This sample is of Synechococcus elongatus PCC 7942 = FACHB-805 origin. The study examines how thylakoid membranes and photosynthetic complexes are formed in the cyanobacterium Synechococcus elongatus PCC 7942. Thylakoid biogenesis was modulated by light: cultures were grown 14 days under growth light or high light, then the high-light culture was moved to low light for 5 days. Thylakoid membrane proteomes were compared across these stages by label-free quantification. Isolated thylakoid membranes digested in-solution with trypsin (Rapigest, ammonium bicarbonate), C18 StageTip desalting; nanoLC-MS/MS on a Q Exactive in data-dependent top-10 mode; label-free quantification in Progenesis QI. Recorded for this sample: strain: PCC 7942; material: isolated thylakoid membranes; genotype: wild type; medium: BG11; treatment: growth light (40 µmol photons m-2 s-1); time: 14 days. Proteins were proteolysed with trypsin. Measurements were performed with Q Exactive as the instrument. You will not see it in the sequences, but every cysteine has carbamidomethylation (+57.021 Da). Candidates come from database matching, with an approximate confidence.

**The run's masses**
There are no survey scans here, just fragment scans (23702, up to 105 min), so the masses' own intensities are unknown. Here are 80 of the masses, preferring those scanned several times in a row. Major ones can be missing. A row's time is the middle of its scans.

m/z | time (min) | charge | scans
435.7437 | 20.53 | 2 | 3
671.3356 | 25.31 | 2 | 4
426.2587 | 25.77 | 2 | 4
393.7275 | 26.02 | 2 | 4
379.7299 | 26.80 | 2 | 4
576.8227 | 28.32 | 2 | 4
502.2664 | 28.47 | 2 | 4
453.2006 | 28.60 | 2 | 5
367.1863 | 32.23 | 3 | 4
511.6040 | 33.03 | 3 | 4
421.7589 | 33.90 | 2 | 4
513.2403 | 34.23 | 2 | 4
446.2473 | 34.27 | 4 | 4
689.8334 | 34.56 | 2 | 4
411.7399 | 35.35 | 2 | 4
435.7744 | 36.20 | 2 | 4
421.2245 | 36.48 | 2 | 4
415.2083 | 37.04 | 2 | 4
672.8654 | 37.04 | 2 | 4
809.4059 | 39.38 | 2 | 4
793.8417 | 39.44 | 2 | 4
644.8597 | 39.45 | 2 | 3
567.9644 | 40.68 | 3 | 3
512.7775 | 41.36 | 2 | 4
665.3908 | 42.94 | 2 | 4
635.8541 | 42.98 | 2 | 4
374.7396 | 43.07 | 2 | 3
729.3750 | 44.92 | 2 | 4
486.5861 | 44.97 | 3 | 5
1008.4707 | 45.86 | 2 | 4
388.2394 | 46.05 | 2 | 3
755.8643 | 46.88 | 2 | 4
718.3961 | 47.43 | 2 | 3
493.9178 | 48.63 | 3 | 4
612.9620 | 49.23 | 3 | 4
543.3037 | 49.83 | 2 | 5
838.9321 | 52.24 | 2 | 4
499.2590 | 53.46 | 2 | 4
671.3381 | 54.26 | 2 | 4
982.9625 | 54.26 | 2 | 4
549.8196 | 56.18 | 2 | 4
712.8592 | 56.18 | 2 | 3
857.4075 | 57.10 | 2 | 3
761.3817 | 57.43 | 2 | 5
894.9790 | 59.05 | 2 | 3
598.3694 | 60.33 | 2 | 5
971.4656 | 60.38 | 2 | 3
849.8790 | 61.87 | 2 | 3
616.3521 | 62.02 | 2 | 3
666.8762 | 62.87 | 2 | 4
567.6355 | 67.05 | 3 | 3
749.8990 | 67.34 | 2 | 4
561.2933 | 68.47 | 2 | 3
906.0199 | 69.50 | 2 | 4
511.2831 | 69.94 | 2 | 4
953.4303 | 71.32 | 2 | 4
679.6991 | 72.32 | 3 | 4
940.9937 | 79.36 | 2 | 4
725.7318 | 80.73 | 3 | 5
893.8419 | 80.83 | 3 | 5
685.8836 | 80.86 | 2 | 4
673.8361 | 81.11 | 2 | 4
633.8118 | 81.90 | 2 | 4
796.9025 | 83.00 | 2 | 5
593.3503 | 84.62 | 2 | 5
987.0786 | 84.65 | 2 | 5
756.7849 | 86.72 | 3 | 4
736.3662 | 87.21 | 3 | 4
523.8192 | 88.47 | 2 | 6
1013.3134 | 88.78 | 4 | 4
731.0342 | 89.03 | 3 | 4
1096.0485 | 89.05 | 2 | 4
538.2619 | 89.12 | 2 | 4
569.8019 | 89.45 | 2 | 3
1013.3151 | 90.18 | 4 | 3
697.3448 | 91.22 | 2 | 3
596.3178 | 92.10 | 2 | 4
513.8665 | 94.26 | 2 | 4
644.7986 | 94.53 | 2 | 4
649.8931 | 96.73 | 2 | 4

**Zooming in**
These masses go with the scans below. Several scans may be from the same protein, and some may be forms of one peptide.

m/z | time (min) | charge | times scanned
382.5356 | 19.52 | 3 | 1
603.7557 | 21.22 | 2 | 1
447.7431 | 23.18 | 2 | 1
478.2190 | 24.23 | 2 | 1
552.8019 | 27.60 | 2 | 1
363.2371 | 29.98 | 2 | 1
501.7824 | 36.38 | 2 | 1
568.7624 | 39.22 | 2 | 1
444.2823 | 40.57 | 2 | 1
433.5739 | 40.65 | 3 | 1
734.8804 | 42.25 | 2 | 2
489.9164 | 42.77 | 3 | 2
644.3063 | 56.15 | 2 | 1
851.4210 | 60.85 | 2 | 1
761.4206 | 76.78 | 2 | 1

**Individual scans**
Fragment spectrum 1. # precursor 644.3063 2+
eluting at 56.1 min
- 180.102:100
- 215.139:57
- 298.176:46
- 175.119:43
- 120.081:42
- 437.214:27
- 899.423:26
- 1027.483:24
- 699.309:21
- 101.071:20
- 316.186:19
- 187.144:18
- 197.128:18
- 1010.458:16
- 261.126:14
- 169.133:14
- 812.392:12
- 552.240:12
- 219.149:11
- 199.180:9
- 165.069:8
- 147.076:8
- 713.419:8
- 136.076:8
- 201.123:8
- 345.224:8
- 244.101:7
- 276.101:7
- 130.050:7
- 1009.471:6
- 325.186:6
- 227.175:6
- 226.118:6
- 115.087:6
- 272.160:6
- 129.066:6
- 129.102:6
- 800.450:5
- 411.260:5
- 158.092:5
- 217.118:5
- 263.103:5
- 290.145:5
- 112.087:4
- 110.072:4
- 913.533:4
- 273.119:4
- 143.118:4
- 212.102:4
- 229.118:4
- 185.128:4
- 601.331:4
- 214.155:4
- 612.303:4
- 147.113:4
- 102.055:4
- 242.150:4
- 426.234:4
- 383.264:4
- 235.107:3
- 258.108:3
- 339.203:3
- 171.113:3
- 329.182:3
Call: LM(ox)QSLFDFDR
Estimated confidence: very strong, 99%
From: phosphoglucomutase (alpha-D-glucose-1,6-bisphosphate-dependent) (Synpcc7942_0156, Q31RY1)
Assignments: {"101.071": "Imm-Q", "112.087": "Imm-R-17", "120.081": "Imm-F", "158.092": "y(1)-17", "175.119": "y(1)", "197.128": "b(2)-64", "261.126": "b(2)", "273.119": "y(2)-17", "290.145": "y(2)", "325.186": "b(3)-64", "329.182": "int(QSL)", "437.214": "y(3)", "552.240": "y(4)", "612.303": "p-64^2", "699.309": "y(5)", "812.392": "y(6)", "899.423": "y(7)", "1009.471": "y(8)-18", "1010.458": "y(8)-17", "1027.483": "y(8)"}

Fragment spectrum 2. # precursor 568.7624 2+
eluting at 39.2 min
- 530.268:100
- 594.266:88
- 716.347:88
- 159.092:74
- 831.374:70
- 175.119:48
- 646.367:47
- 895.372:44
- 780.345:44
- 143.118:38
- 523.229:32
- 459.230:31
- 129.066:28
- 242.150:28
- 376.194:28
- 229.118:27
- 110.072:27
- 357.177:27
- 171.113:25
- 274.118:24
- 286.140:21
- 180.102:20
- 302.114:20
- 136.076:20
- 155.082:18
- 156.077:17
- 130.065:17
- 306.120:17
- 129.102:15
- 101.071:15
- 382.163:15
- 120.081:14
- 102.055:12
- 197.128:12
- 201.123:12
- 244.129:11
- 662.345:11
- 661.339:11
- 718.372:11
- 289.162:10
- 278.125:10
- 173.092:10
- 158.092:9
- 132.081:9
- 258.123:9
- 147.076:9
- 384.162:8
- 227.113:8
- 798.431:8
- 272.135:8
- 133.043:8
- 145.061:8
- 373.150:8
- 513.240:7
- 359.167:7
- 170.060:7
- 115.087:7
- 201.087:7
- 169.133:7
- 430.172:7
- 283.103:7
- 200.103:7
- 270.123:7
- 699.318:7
Call: AGLDWAM(ox)SNR
Estimated confidence: very strong, 99%
From: MAPEG family protein (Synpcc7942_0523, Q31QW4)
Assignments: {"101.071": "a(2)", "129.066": "b(2)", "158.092": "y(1)-17", "159.092": "Imm-W", "175.119": "y(1)", "242.150": "b(3)", "272.135": "y(2)-17", "286.140": "int(GLD)", "289.162": "y(2)", "357.177": "b(4)", "359.167": "y(3)-17", "373.150": "int(DWA)", "376.194": "y(3)", "382.163": "y(6)-17^2", "459.230": "y(4)-64", "523.229": "y(4)", "530.268": "y(5)-64", "594.266": "y(5)", "716.347": "y(6)-64", "780.345": "y(6)", "831.374": "y(7)-64", "895.372": "y(7)"}

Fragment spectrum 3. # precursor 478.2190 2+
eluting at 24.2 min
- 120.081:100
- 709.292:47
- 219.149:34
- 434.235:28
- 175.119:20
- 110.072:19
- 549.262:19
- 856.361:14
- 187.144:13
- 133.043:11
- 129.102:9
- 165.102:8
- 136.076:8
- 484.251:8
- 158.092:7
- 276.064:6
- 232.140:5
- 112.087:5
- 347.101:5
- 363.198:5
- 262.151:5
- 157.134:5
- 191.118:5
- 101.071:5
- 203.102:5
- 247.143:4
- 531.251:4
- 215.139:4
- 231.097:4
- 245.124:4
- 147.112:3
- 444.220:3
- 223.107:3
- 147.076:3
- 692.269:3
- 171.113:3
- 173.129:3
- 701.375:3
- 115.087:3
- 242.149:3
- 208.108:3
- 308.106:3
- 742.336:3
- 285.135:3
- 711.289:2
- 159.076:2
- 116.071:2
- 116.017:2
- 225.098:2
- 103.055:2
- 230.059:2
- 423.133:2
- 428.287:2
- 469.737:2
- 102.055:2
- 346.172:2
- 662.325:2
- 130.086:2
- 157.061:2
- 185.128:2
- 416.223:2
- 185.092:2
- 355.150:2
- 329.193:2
Call: VFCDATSR
Estimated confidence: very strong, 99%
From: Bifunctional protein GlmU (glmU, Q31RJ9)
Assignments: {"112.087": "Imm-R-17", "120.081": "Imm-F", "133.043": "Imm-C(cam)", "158.092": "y(1)-17", "175.119": "y(1)", "219.149": "a(2)", "245.124": "y(2)-17", "247.143": "b(2)", "262.151": "y(2)", "276.064": "int(CD)", "308.106": "int(FC)", "346.172": "y(3)-17", "347.101": "int(CDA)", "355.150": "y(6)^2", "363.198": "y(3)", "416.223": "y(4)-18", "423.133": "int(FCD)", "434.235": "y(4)", "531.251": "y(5)-18", "549.262": "y(5)", "692.269": "y(6)-17", "709.292": "y(6)", "856.361": "y(7)"}

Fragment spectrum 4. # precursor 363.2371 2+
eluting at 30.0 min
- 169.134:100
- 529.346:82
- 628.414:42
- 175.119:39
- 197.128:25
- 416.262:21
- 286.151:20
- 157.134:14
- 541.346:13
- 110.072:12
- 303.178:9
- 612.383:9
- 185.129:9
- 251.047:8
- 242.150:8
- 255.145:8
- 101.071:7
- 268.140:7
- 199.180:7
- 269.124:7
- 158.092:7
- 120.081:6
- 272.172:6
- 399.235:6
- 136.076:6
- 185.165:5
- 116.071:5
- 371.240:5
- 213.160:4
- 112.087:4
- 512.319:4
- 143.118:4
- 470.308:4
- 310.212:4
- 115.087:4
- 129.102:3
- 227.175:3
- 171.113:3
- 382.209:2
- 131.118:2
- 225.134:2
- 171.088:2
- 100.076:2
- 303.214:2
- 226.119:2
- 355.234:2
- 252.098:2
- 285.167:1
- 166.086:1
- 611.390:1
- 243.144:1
Call: LAAVVPR
Estimated confidence: very strong, 99%
From: Periplasmic polyamine-binding protein of ABC transporter (Synpcc7942_2266, Q31KX3)
Assignments: {"112.087": "Imm-R-17", "157.134": "a(2)", "158.092": "y(1)-17", "175.119": "y(1)", "185.129": "b(2)", "242.150": "int(AAV)", "255.145": "y(2)-17", "272.172": "y(2)", "355.234": "b(4)", "371.240": "y(3)", "470.308": "y(4)", "541.346": "y(5)", "612.383": "y(6)"}

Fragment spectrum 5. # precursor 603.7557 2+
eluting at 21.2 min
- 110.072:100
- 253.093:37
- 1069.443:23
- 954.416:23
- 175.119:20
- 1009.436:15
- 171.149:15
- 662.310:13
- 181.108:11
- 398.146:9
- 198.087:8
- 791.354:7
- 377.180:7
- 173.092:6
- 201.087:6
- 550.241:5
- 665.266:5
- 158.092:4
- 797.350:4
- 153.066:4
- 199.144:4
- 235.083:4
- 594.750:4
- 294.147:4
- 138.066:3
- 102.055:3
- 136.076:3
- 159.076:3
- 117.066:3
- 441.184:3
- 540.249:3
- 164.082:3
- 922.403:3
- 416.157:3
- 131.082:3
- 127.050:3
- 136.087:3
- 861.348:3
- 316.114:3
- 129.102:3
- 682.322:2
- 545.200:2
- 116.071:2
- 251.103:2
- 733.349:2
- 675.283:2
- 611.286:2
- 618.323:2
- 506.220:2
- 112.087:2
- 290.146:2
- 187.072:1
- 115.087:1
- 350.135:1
Call: HDYEGVESDR
Estimated confidence: very strong, 99%
From: phosphoglucomutase (alpha-D-glucose-1,6-bisphosphate-dependent) (Synpcc7942_0156, Q31RY1)
Assignments: {"102.055": "Imm-E", "110.072": "Imm-H", "112.087": "Imm-R-17", "136.076": "Imm-Y", "158.092": "y(1)-17", "159.076": "int(EG-28)", "175.119": "y(1)", "187.072": "int(EG)", "235.083": "b(2)-18", "253.093": "b(2)", "290.146": "y(2)", "350.135": "int(YEG)", "377.180": "y(3)", "398.146": "b(3)-18", "416.157": "b(3)", "506.220": "y(4)", "545.200": "b(4)", "594.750": "p-18^2", "662.310": "y(6)", "791.354": "y(7)", "954.416": "y(8)", "1069.443": "y(9)"}

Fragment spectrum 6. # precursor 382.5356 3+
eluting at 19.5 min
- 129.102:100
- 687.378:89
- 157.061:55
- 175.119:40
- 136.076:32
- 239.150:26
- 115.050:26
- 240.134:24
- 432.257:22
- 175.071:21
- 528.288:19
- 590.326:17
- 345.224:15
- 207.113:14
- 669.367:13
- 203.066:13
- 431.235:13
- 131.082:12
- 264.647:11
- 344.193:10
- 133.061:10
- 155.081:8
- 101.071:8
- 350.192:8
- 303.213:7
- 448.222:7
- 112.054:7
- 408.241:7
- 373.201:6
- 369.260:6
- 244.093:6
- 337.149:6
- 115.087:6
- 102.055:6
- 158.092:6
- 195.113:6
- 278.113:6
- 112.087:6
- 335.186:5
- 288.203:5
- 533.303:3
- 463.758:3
Call: SDQKPGTSGLR
Estimated confidence: very strong, 99%
From: phosphoglucomutase (alpha-D-glucose-1,6-bisphosphate-dependent) (Synpcc7942_0156, Q31RY1)
Assignments: {"101.071": "Imm-Q", "112.087": "Imm-R-17", "158.092": "y(1)-17", "175.071": "a(2)", "175.119": "y(1)", "203.066": "b(2)", "288.203": "y(2)", "335.186": "y(7)-18^2", "344.193": "y(7)^2", "345.224": "y(3)", "408.241": "y(8)^2", "432.257": "y(4)", "463.758": "y(9)-17^2", "533.303": "y(5)", "590.326": "y(6)", "669.367": "y(7)-18", "687.378": "y(7)"}

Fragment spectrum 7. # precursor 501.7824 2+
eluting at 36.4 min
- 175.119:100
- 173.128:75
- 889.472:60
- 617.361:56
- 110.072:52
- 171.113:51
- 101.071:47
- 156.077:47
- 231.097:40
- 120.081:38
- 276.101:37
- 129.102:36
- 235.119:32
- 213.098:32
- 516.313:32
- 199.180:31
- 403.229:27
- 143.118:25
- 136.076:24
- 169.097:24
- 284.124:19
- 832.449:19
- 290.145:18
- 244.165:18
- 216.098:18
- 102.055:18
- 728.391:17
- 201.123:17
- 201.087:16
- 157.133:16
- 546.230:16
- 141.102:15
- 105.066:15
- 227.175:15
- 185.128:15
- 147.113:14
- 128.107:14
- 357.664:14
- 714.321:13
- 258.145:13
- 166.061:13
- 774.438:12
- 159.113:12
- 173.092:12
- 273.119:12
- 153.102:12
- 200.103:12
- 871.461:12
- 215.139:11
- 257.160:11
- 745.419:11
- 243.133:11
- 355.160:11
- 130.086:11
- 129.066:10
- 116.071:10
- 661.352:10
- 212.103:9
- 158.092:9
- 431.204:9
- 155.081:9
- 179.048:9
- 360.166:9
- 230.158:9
Call: LGSQTLLDR
Estimated confidence: very strong, 99%
From: Bifunctional protein GlmU (glmU, Q31RJ9)
Assignments: {"101.071": "Imm-Q", "143.118": "a(2)", "153.102": "b(2)-18", "158.092": "y(1)-17", "171.113": "b(2)", "175.119": "y(1)", "258.145": "b(3)", "273.119": "y(2)-17", "290.145": "y(2)", "403.229": "y(3)", "516.313": "y(4)", "617.361": "y(5)", "728.391": "y(6)-17", "745.419": "y(6)", "832.449": "y(7)", "871.461": "y(8)-18", "889.472": "y(8)"}

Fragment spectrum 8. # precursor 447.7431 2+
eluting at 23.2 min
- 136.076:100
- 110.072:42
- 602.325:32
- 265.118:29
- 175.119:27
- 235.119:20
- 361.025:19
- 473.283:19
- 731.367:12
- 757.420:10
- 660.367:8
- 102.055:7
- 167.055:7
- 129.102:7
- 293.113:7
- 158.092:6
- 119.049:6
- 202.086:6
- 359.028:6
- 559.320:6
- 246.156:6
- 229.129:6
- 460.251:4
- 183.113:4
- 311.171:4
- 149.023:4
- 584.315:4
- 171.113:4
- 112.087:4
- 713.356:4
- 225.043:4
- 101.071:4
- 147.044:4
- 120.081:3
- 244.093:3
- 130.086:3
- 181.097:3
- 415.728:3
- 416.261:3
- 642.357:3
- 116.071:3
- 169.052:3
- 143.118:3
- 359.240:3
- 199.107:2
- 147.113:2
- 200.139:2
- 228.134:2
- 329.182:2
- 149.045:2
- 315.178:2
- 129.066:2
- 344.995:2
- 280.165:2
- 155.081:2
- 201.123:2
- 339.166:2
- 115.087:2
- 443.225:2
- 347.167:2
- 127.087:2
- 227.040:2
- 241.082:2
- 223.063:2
Call: HPTVIGDR
Estimated confidence: strong, 95%
From: Bifunctional protein GlmU (glmU, Q31RJ9)
Assignments: {"110.072": "Imm-H", "112.087": "Imm-R-17", "158.092": "y(1)-17", "175.119": "y(1)", "235.119": "b(2)", "280.165": "y(5)^2", "347.167": "y(3)", "443.225": "y(4)-17", "460.251": "y(4)", "559.320": "y(5)", "642.357": "y(6)-18", "660.367": "y(6)", "757.420": "y(7)"}

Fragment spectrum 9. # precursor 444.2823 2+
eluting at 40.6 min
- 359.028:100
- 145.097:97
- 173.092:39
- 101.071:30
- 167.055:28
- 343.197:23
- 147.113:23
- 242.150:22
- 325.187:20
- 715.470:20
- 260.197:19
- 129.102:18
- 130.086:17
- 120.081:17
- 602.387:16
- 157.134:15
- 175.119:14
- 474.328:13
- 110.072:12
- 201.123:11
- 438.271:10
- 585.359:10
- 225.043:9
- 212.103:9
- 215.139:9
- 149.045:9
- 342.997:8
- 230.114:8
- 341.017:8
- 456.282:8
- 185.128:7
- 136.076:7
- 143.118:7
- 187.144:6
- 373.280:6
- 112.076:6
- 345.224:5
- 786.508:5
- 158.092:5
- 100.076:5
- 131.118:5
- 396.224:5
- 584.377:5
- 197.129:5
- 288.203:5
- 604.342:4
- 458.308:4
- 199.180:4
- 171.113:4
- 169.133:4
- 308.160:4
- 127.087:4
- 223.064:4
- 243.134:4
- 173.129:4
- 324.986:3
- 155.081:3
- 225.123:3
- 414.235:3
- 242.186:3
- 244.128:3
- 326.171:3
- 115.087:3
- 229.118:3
Call: TAIQTILK
Estimated confidence: very strong, 99%
From: phosphoglucomutase (alpha-D-glucose-1,6-bisphosphate-dependent) (Synpcc7942_0156, Q31RY1)
Assignments: {"101.071": "Imm-Q", "129.102": "y(1)-18", "130.086": "y(1)-17", "145.097": "a(2)", "147.113": "y(1)", "155.081": "b(2)-18", "173.092": "b(2)", "242.186": "y(2)-18", "260.197": "y(2)", "325.187": "int(IQT-18)", "343.197": "int(IQT)", "373.280": "y(3)", "396.224": "b(4)-18", "414.235": "b(4)", "456.282": "int(IQTI)", "474.328": "y(4)", "584.377": "y(5)-18", "585.359": "y(5)-17", "602.387": "y(5)", "715.470": "y(6)", "786.508": "y(7)"}

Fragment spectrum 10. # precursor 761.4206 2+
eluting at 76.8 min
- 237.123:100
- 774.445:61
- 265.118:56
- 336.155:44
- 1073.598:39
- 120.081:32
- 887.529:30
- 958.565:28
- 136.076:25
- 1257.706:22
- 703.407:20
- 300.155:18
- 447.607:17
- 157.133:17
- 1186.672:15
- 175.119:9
Call: TYALDAIASILASGR
Estimated confidence: very strong, 99%
From: Processing protease (Synpcc7942_1986, Q31LQ3)
Assignments: {"136.076": "Imm-Y", "175.119": "y(1)", "237.123": "a(2)", "265.118": "b(2)", "300.155": "int(ALD)", "336.155": "b(3)", "703.407": "y(7)", "774.445": "y(8)", "887.529": "y(9)", "958.565": "y(10)", "1073.598": "y(11)", "1186.672": "y(12)", "1257.706": "y(13)"}

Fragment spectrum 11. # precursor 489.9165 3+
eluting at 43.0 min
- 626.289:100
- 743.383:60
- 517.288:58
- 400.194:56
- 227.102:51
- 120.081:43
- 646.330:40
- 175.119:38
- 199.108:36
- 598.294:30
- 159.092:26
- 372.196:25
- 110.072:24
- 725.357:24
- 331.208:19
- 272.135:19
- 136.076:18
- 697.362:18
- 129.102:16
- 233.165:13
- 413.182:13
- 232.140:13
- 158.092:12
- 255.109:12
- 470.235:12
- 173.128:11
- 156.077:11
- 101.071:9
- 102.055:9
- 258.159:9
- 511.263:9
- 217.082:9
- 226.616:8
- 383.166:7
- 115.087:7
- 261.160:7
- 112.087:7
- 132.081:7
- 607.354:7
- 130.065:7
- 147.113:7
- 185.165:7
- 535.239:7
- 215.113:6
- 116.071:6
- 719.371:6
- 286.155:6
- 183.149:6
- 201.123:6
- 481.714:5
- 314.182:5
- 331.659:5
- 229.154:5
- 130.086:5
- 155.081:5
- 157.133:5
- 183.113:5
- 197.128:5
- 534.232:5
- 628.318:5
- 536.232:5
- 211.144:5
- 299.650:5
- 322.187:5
Call: DRQPEVPEWVGR
Estimated confidence: very strong, 99%
From: MAPEG family protein (Synpcc7942_0523, Q31QW4)
Assignments: {"101.071": "Imm-Q", "102.055": "Imm-E", "112.087": "Imm-R-17", "158.092": "y(1)-17", "159.092": "Imm-W", "175.119": "y(1)", "197.128": "int(VP)", "199.108": "int(PE-28)", "215.113": "y(2)-17", "227.102": "int(PE)", "232.140": "y(2)", "255.109": "b(2)-17", "258.159": "int(WV-28)", "272.135": "b(2)", "286.155": "int(WV)", "314.182": "y(3)-17", "331.208": "y(3)", "372.196": "y(6)^2", "383.166": "b(3)-17", "400.194": "b(3)", "413.182": "int(PEW)", "511.263": "int(RQPE)", "517.288": "y(4)", "598.294": "a(5)", "626.289": "b(5)", "628.318": "y(5)-18", "646.330": "y(5)", "697.362": "a(6)", "725.357": "b(6)", "743.383": "y(6)"}

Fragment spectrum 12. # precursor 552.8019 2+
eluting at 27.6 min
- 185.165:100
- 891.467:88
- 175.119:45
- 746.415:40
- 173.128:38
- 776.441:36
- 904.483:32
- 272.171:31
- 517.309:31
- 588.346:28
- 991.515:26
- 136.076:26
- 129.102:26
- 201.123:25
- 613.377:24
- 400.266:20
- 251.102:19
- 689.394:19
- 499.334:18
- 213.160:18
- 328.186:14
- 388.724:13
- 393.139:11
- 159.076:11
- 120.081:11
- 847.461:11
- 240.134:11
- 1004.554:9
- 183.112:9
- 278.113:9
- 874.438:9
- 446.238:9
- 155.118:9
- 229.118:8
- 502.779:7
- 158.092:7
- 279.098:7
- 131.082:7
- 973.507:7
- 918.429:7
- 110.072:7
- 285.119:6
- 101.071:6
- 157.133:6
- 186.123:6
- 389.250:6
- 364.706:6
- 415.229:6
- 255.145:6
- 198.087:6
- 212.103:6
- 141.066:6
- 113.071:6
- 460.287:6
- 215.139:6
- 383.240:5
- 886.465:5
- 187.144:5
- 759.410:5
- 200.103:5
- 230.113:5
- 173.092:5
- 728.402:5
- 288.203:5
Call: LSGTGTAGATLR
Estimated confidence: very strong, 99%
From: phosphoglucomutase (alpha-D-glucose-1,6-bisphosphate-dependent) (Synpcc7942_0156, Q31RY1)
Assignments: {"158.092": "y(1)-17", "173.128": "a(2)", "175.119": "y(1)", "183.112": "b(2)-18", "200.103": "int(AGA)", "201.123": "b(2)", "212.103": "int(GTA-18)", "230.113": "int(GTA)", "240.134": "b(3)-18", "288.203": "y(2)", "364.706": "y(8)-18^2", "389.250": "y(3)", "415.229": "y(9)-18^2", "460.287": "y(4)", "517.309": "y(5)", "588.346": "y(6)", "689.394": "y(7)", "728.402": "y(8)-18", "746.415": "y(8)", "847.461": "y(9)", "886.465": "y(10)-18", "904.483": "y(10)", "973.507": "y(11)-18", "991.515": "y(11)"}

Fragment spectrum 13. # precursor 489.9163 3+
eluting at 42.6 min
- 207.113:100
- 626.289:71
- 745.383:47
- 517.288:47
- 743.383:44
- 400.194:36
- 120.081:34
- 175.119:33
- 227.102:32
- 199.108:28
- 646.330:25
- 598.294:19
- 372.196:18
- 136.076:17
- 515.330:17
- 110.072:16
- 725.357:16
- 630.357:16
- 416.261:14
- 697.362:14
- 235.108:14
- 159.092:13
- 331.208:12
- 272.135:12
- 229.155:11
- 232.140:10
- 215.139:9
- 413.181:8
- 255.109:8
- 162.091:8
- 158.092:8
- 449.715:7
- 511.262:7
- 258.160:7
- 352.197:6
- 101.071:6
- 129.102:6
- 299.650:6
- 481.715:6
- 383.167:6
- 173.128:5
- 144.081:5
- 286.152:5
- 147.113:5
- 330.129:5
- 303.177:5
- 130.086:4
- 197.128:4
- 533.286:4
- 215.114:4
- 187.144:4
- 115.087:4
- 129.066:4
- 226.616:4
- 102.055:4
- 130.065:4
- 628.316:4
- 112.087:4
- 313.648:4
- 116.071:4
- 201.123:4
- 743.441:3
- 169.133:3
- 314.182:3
The same precursor as scan 11 and at about the same time. Shared peaks include that scan's b(6), y(1), y(2), y(3), y(4), y(5), y(6) and y(6)^2.
Call: DRQPEVPEWVGR
Estimated confidence: very strong, 99%
From: MAPEG family protein (Synpcc7942_0523, Q31QW4)
Assignments: {"101.071": "Imm-Q", "102.055": "Imm-E", "112.087": "Imm-R-17", "158.092": "y(1)-17", "159.092": "Imm-W", "169.133": "int(VP-28)", "175.119": "y(1)", "197.128": "int(VP)", "199.108": "int(PE-28)", "215.114": "y(2)-17", "227.102": "int(PE)", "232.140": "y(2)", "255.109": "b(2)-17", "258.160": "int(WV-28)", "272.135": "b(2)", "286.152": "int(WV)", "313.648": "b(5)^2", "314.182": "y(3)-17", "331.208": "y(3)", "372.196": "y(6)^2", "383.167": "b(3)-17", "400.194": "b(3)", "413.181": "int(PEW)", "511.262": "int(RQPE)", "517.288": "y(4)", "598.294": "a(5)", "626.289": "b(5)", "628.316": "y(5)-18", "646.330": "y(5)", "697.362": "a(6)", "725.357": "b(6)", "743.383": "y(6)"}

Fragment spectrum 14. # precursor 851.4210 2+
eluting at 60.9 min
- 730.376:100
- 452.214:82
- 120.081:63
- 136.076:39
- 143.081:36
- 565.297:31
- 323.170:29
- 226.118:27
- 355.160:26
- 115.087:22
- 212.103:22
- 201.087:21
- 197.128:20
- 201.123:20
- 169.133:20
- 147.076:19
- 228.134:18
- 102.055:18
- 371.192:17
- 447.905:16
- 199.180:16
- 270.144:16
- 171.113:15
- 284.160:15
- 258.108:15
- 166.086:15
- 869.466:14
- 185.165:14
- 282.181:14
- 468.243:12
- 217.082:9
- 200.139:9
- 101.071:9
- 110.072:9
Call: not identified

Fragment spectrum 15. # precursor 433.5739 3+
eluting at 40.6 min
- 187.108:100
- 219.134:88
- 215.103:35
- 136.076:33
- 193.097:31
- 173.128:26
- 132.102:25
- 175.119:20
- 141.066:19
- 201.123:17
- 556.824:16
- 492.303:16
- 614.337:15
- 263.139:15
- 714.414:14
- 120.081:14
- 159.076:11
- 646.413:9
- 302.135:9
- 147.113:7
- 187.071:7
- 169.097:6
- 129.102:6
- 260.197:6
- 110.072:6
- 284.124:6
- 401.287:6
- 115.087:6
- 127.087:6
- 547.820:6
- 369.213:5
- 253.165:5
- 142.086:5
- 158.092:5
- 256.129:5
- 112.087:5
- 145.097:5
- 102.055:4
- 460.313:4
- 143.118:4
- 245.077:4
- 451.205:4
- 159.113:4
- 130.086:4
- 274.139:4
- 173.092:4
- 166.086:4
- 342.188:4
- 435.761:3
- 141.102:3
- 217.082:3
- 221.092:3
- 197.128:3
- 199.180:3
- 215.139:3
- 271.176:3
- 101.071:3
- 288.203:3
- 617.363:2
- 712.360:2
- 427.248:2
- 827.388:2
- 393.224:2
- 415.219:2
Call: no confident match

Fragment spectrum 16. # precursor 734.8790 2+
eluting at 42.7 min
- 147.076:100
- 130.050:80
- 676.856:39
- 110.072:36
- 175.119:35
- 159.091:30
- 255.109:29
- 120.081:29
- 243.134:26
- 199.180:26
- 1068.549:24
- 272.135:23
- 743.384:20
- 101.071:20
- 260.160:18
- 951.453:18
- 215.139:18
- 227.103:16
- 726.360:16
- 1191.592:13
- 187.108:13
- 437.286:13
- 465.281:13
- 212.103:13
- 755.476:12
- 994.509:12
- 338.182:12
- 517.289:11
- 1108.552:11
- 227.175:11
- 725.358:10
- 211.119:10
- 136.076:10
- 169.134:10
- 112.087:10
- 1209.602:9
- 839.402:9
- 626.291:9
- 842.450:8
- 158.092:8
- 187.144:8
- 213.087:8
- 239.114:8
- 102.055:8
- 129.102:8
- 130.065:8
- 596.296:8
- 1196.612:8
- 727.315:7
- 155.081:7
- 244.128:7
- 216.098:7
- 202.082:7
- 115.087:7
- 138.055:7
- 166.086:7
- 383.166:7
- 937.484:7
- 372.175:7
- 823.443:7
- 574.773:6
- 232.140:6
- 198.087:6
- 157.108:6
Call: DRQPEVPEWVGR isolated at M+1
Estimated confidence: strong, 90%
From: MAPEG family protein (Synpcc7942_0523, Q31QW4)
Assignments: {"101.071": "Imm-Q", "102.055": "Imm-E", "112.087": "Imm-R-17", "157.108": "y(1)-18", "158.092": "y(1)-17", "159.091": "Imm-W", "175.119": "y(1)", "232.140": "y(2)", "255.109": "b(2)-17", "272.135": "b(2)", "383.166": "b(3)-17", "517.289": "y(4)", "626.291": "b(5)", "676.856": "y(11)^2", "725.358": "b(6)", "726.360": "y(6)-17", "743.384": "y(6)", "842.450": "y(7)", "951.453": "b(8)", "1068.549": "y(9)", "1196.612": "y(10)"}

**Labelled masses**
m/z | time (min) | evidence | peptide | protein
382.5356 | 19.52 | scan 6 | SDQKPGTSGLR | phosphoglucomutase (alpha-D-glucose-1,6-bisphosphate-dependent) (Q31RY1)
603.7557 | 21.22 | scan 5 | HDYEGVESDR | phosphoglucomutase (alpha-D-glucose-1,6-bisphosphate-dependent) (Q31RY1)
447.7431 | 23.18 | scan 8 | HPTVIGDR | glmU
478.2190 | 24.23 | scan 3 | VFCDATSR | glmU
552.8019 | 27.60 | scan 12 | LSGTGTAGATLR | phosphoglucomutase (alpha-D-glucose-1,6-bisphosphate-dependent) (Q31RY1)
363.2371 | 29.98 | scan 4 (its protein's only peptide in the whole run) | LAAVVPR | Periplasmic polyamine-binding protein of ABC transporter (Q31KX3) (rests on one peptide)
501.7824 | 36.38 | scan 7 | LGSQTLLDR | glmU
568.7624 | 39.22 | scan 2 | AGLDWAM(ox)SNR | MAPEG family protein (Q31QW4)
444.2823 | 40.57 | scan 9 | TAIQTILK | phosphoglucomutase (alpha-D-glucose-1,6-bisphosphate-dependent) (Q31RY1)
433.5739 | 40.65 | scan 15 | unlabelled | -
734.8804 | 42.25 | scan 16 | DRQPEVPEWVGR isolated at M+1 | MAPEG family protein (Q31QW4)
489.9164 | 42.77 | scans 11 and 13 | DRQPEVPEWVGR | MAPEG family protein (Q31QW4)
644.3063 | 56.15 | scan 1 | LM(ox)QSLFDFDR | phosphoglucomutase (alpha-D-glucose-1,6-bisphosphate-dependent) (Q31RY1)
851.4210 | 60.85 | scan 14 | unlabelled | -
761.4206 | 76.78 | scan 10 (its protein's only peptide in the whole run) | TYALDAIASILASGR | Processing protease (Q31LQ3) (rests on one peptide)

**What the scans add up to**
- Scans 1, 5, 6, 9 and 12: 5 peptides of phosphoglucomutase (alpha-D-glucose-1,6-bisphosphate-dependent) (Synpcc7942_0156, Q31RY1). These scans cover residues 12-22, 65-72, 188-197, 415-424 and 485-496 of its 543 residues.
- Scans 2, 11, 13 and 16: 2 peptides of MAPEG family protein (Synpcc7942_0523, Q31QW4). These scans cover residues 30-51 of its 129 residues.
- Scans 3, 7 and 8: 3 peptides of Bifunctional protein GlmU (glmU, Q31RJ9). These scans cover residues 26-34, 142-149 and 389-396 of its 452 residues.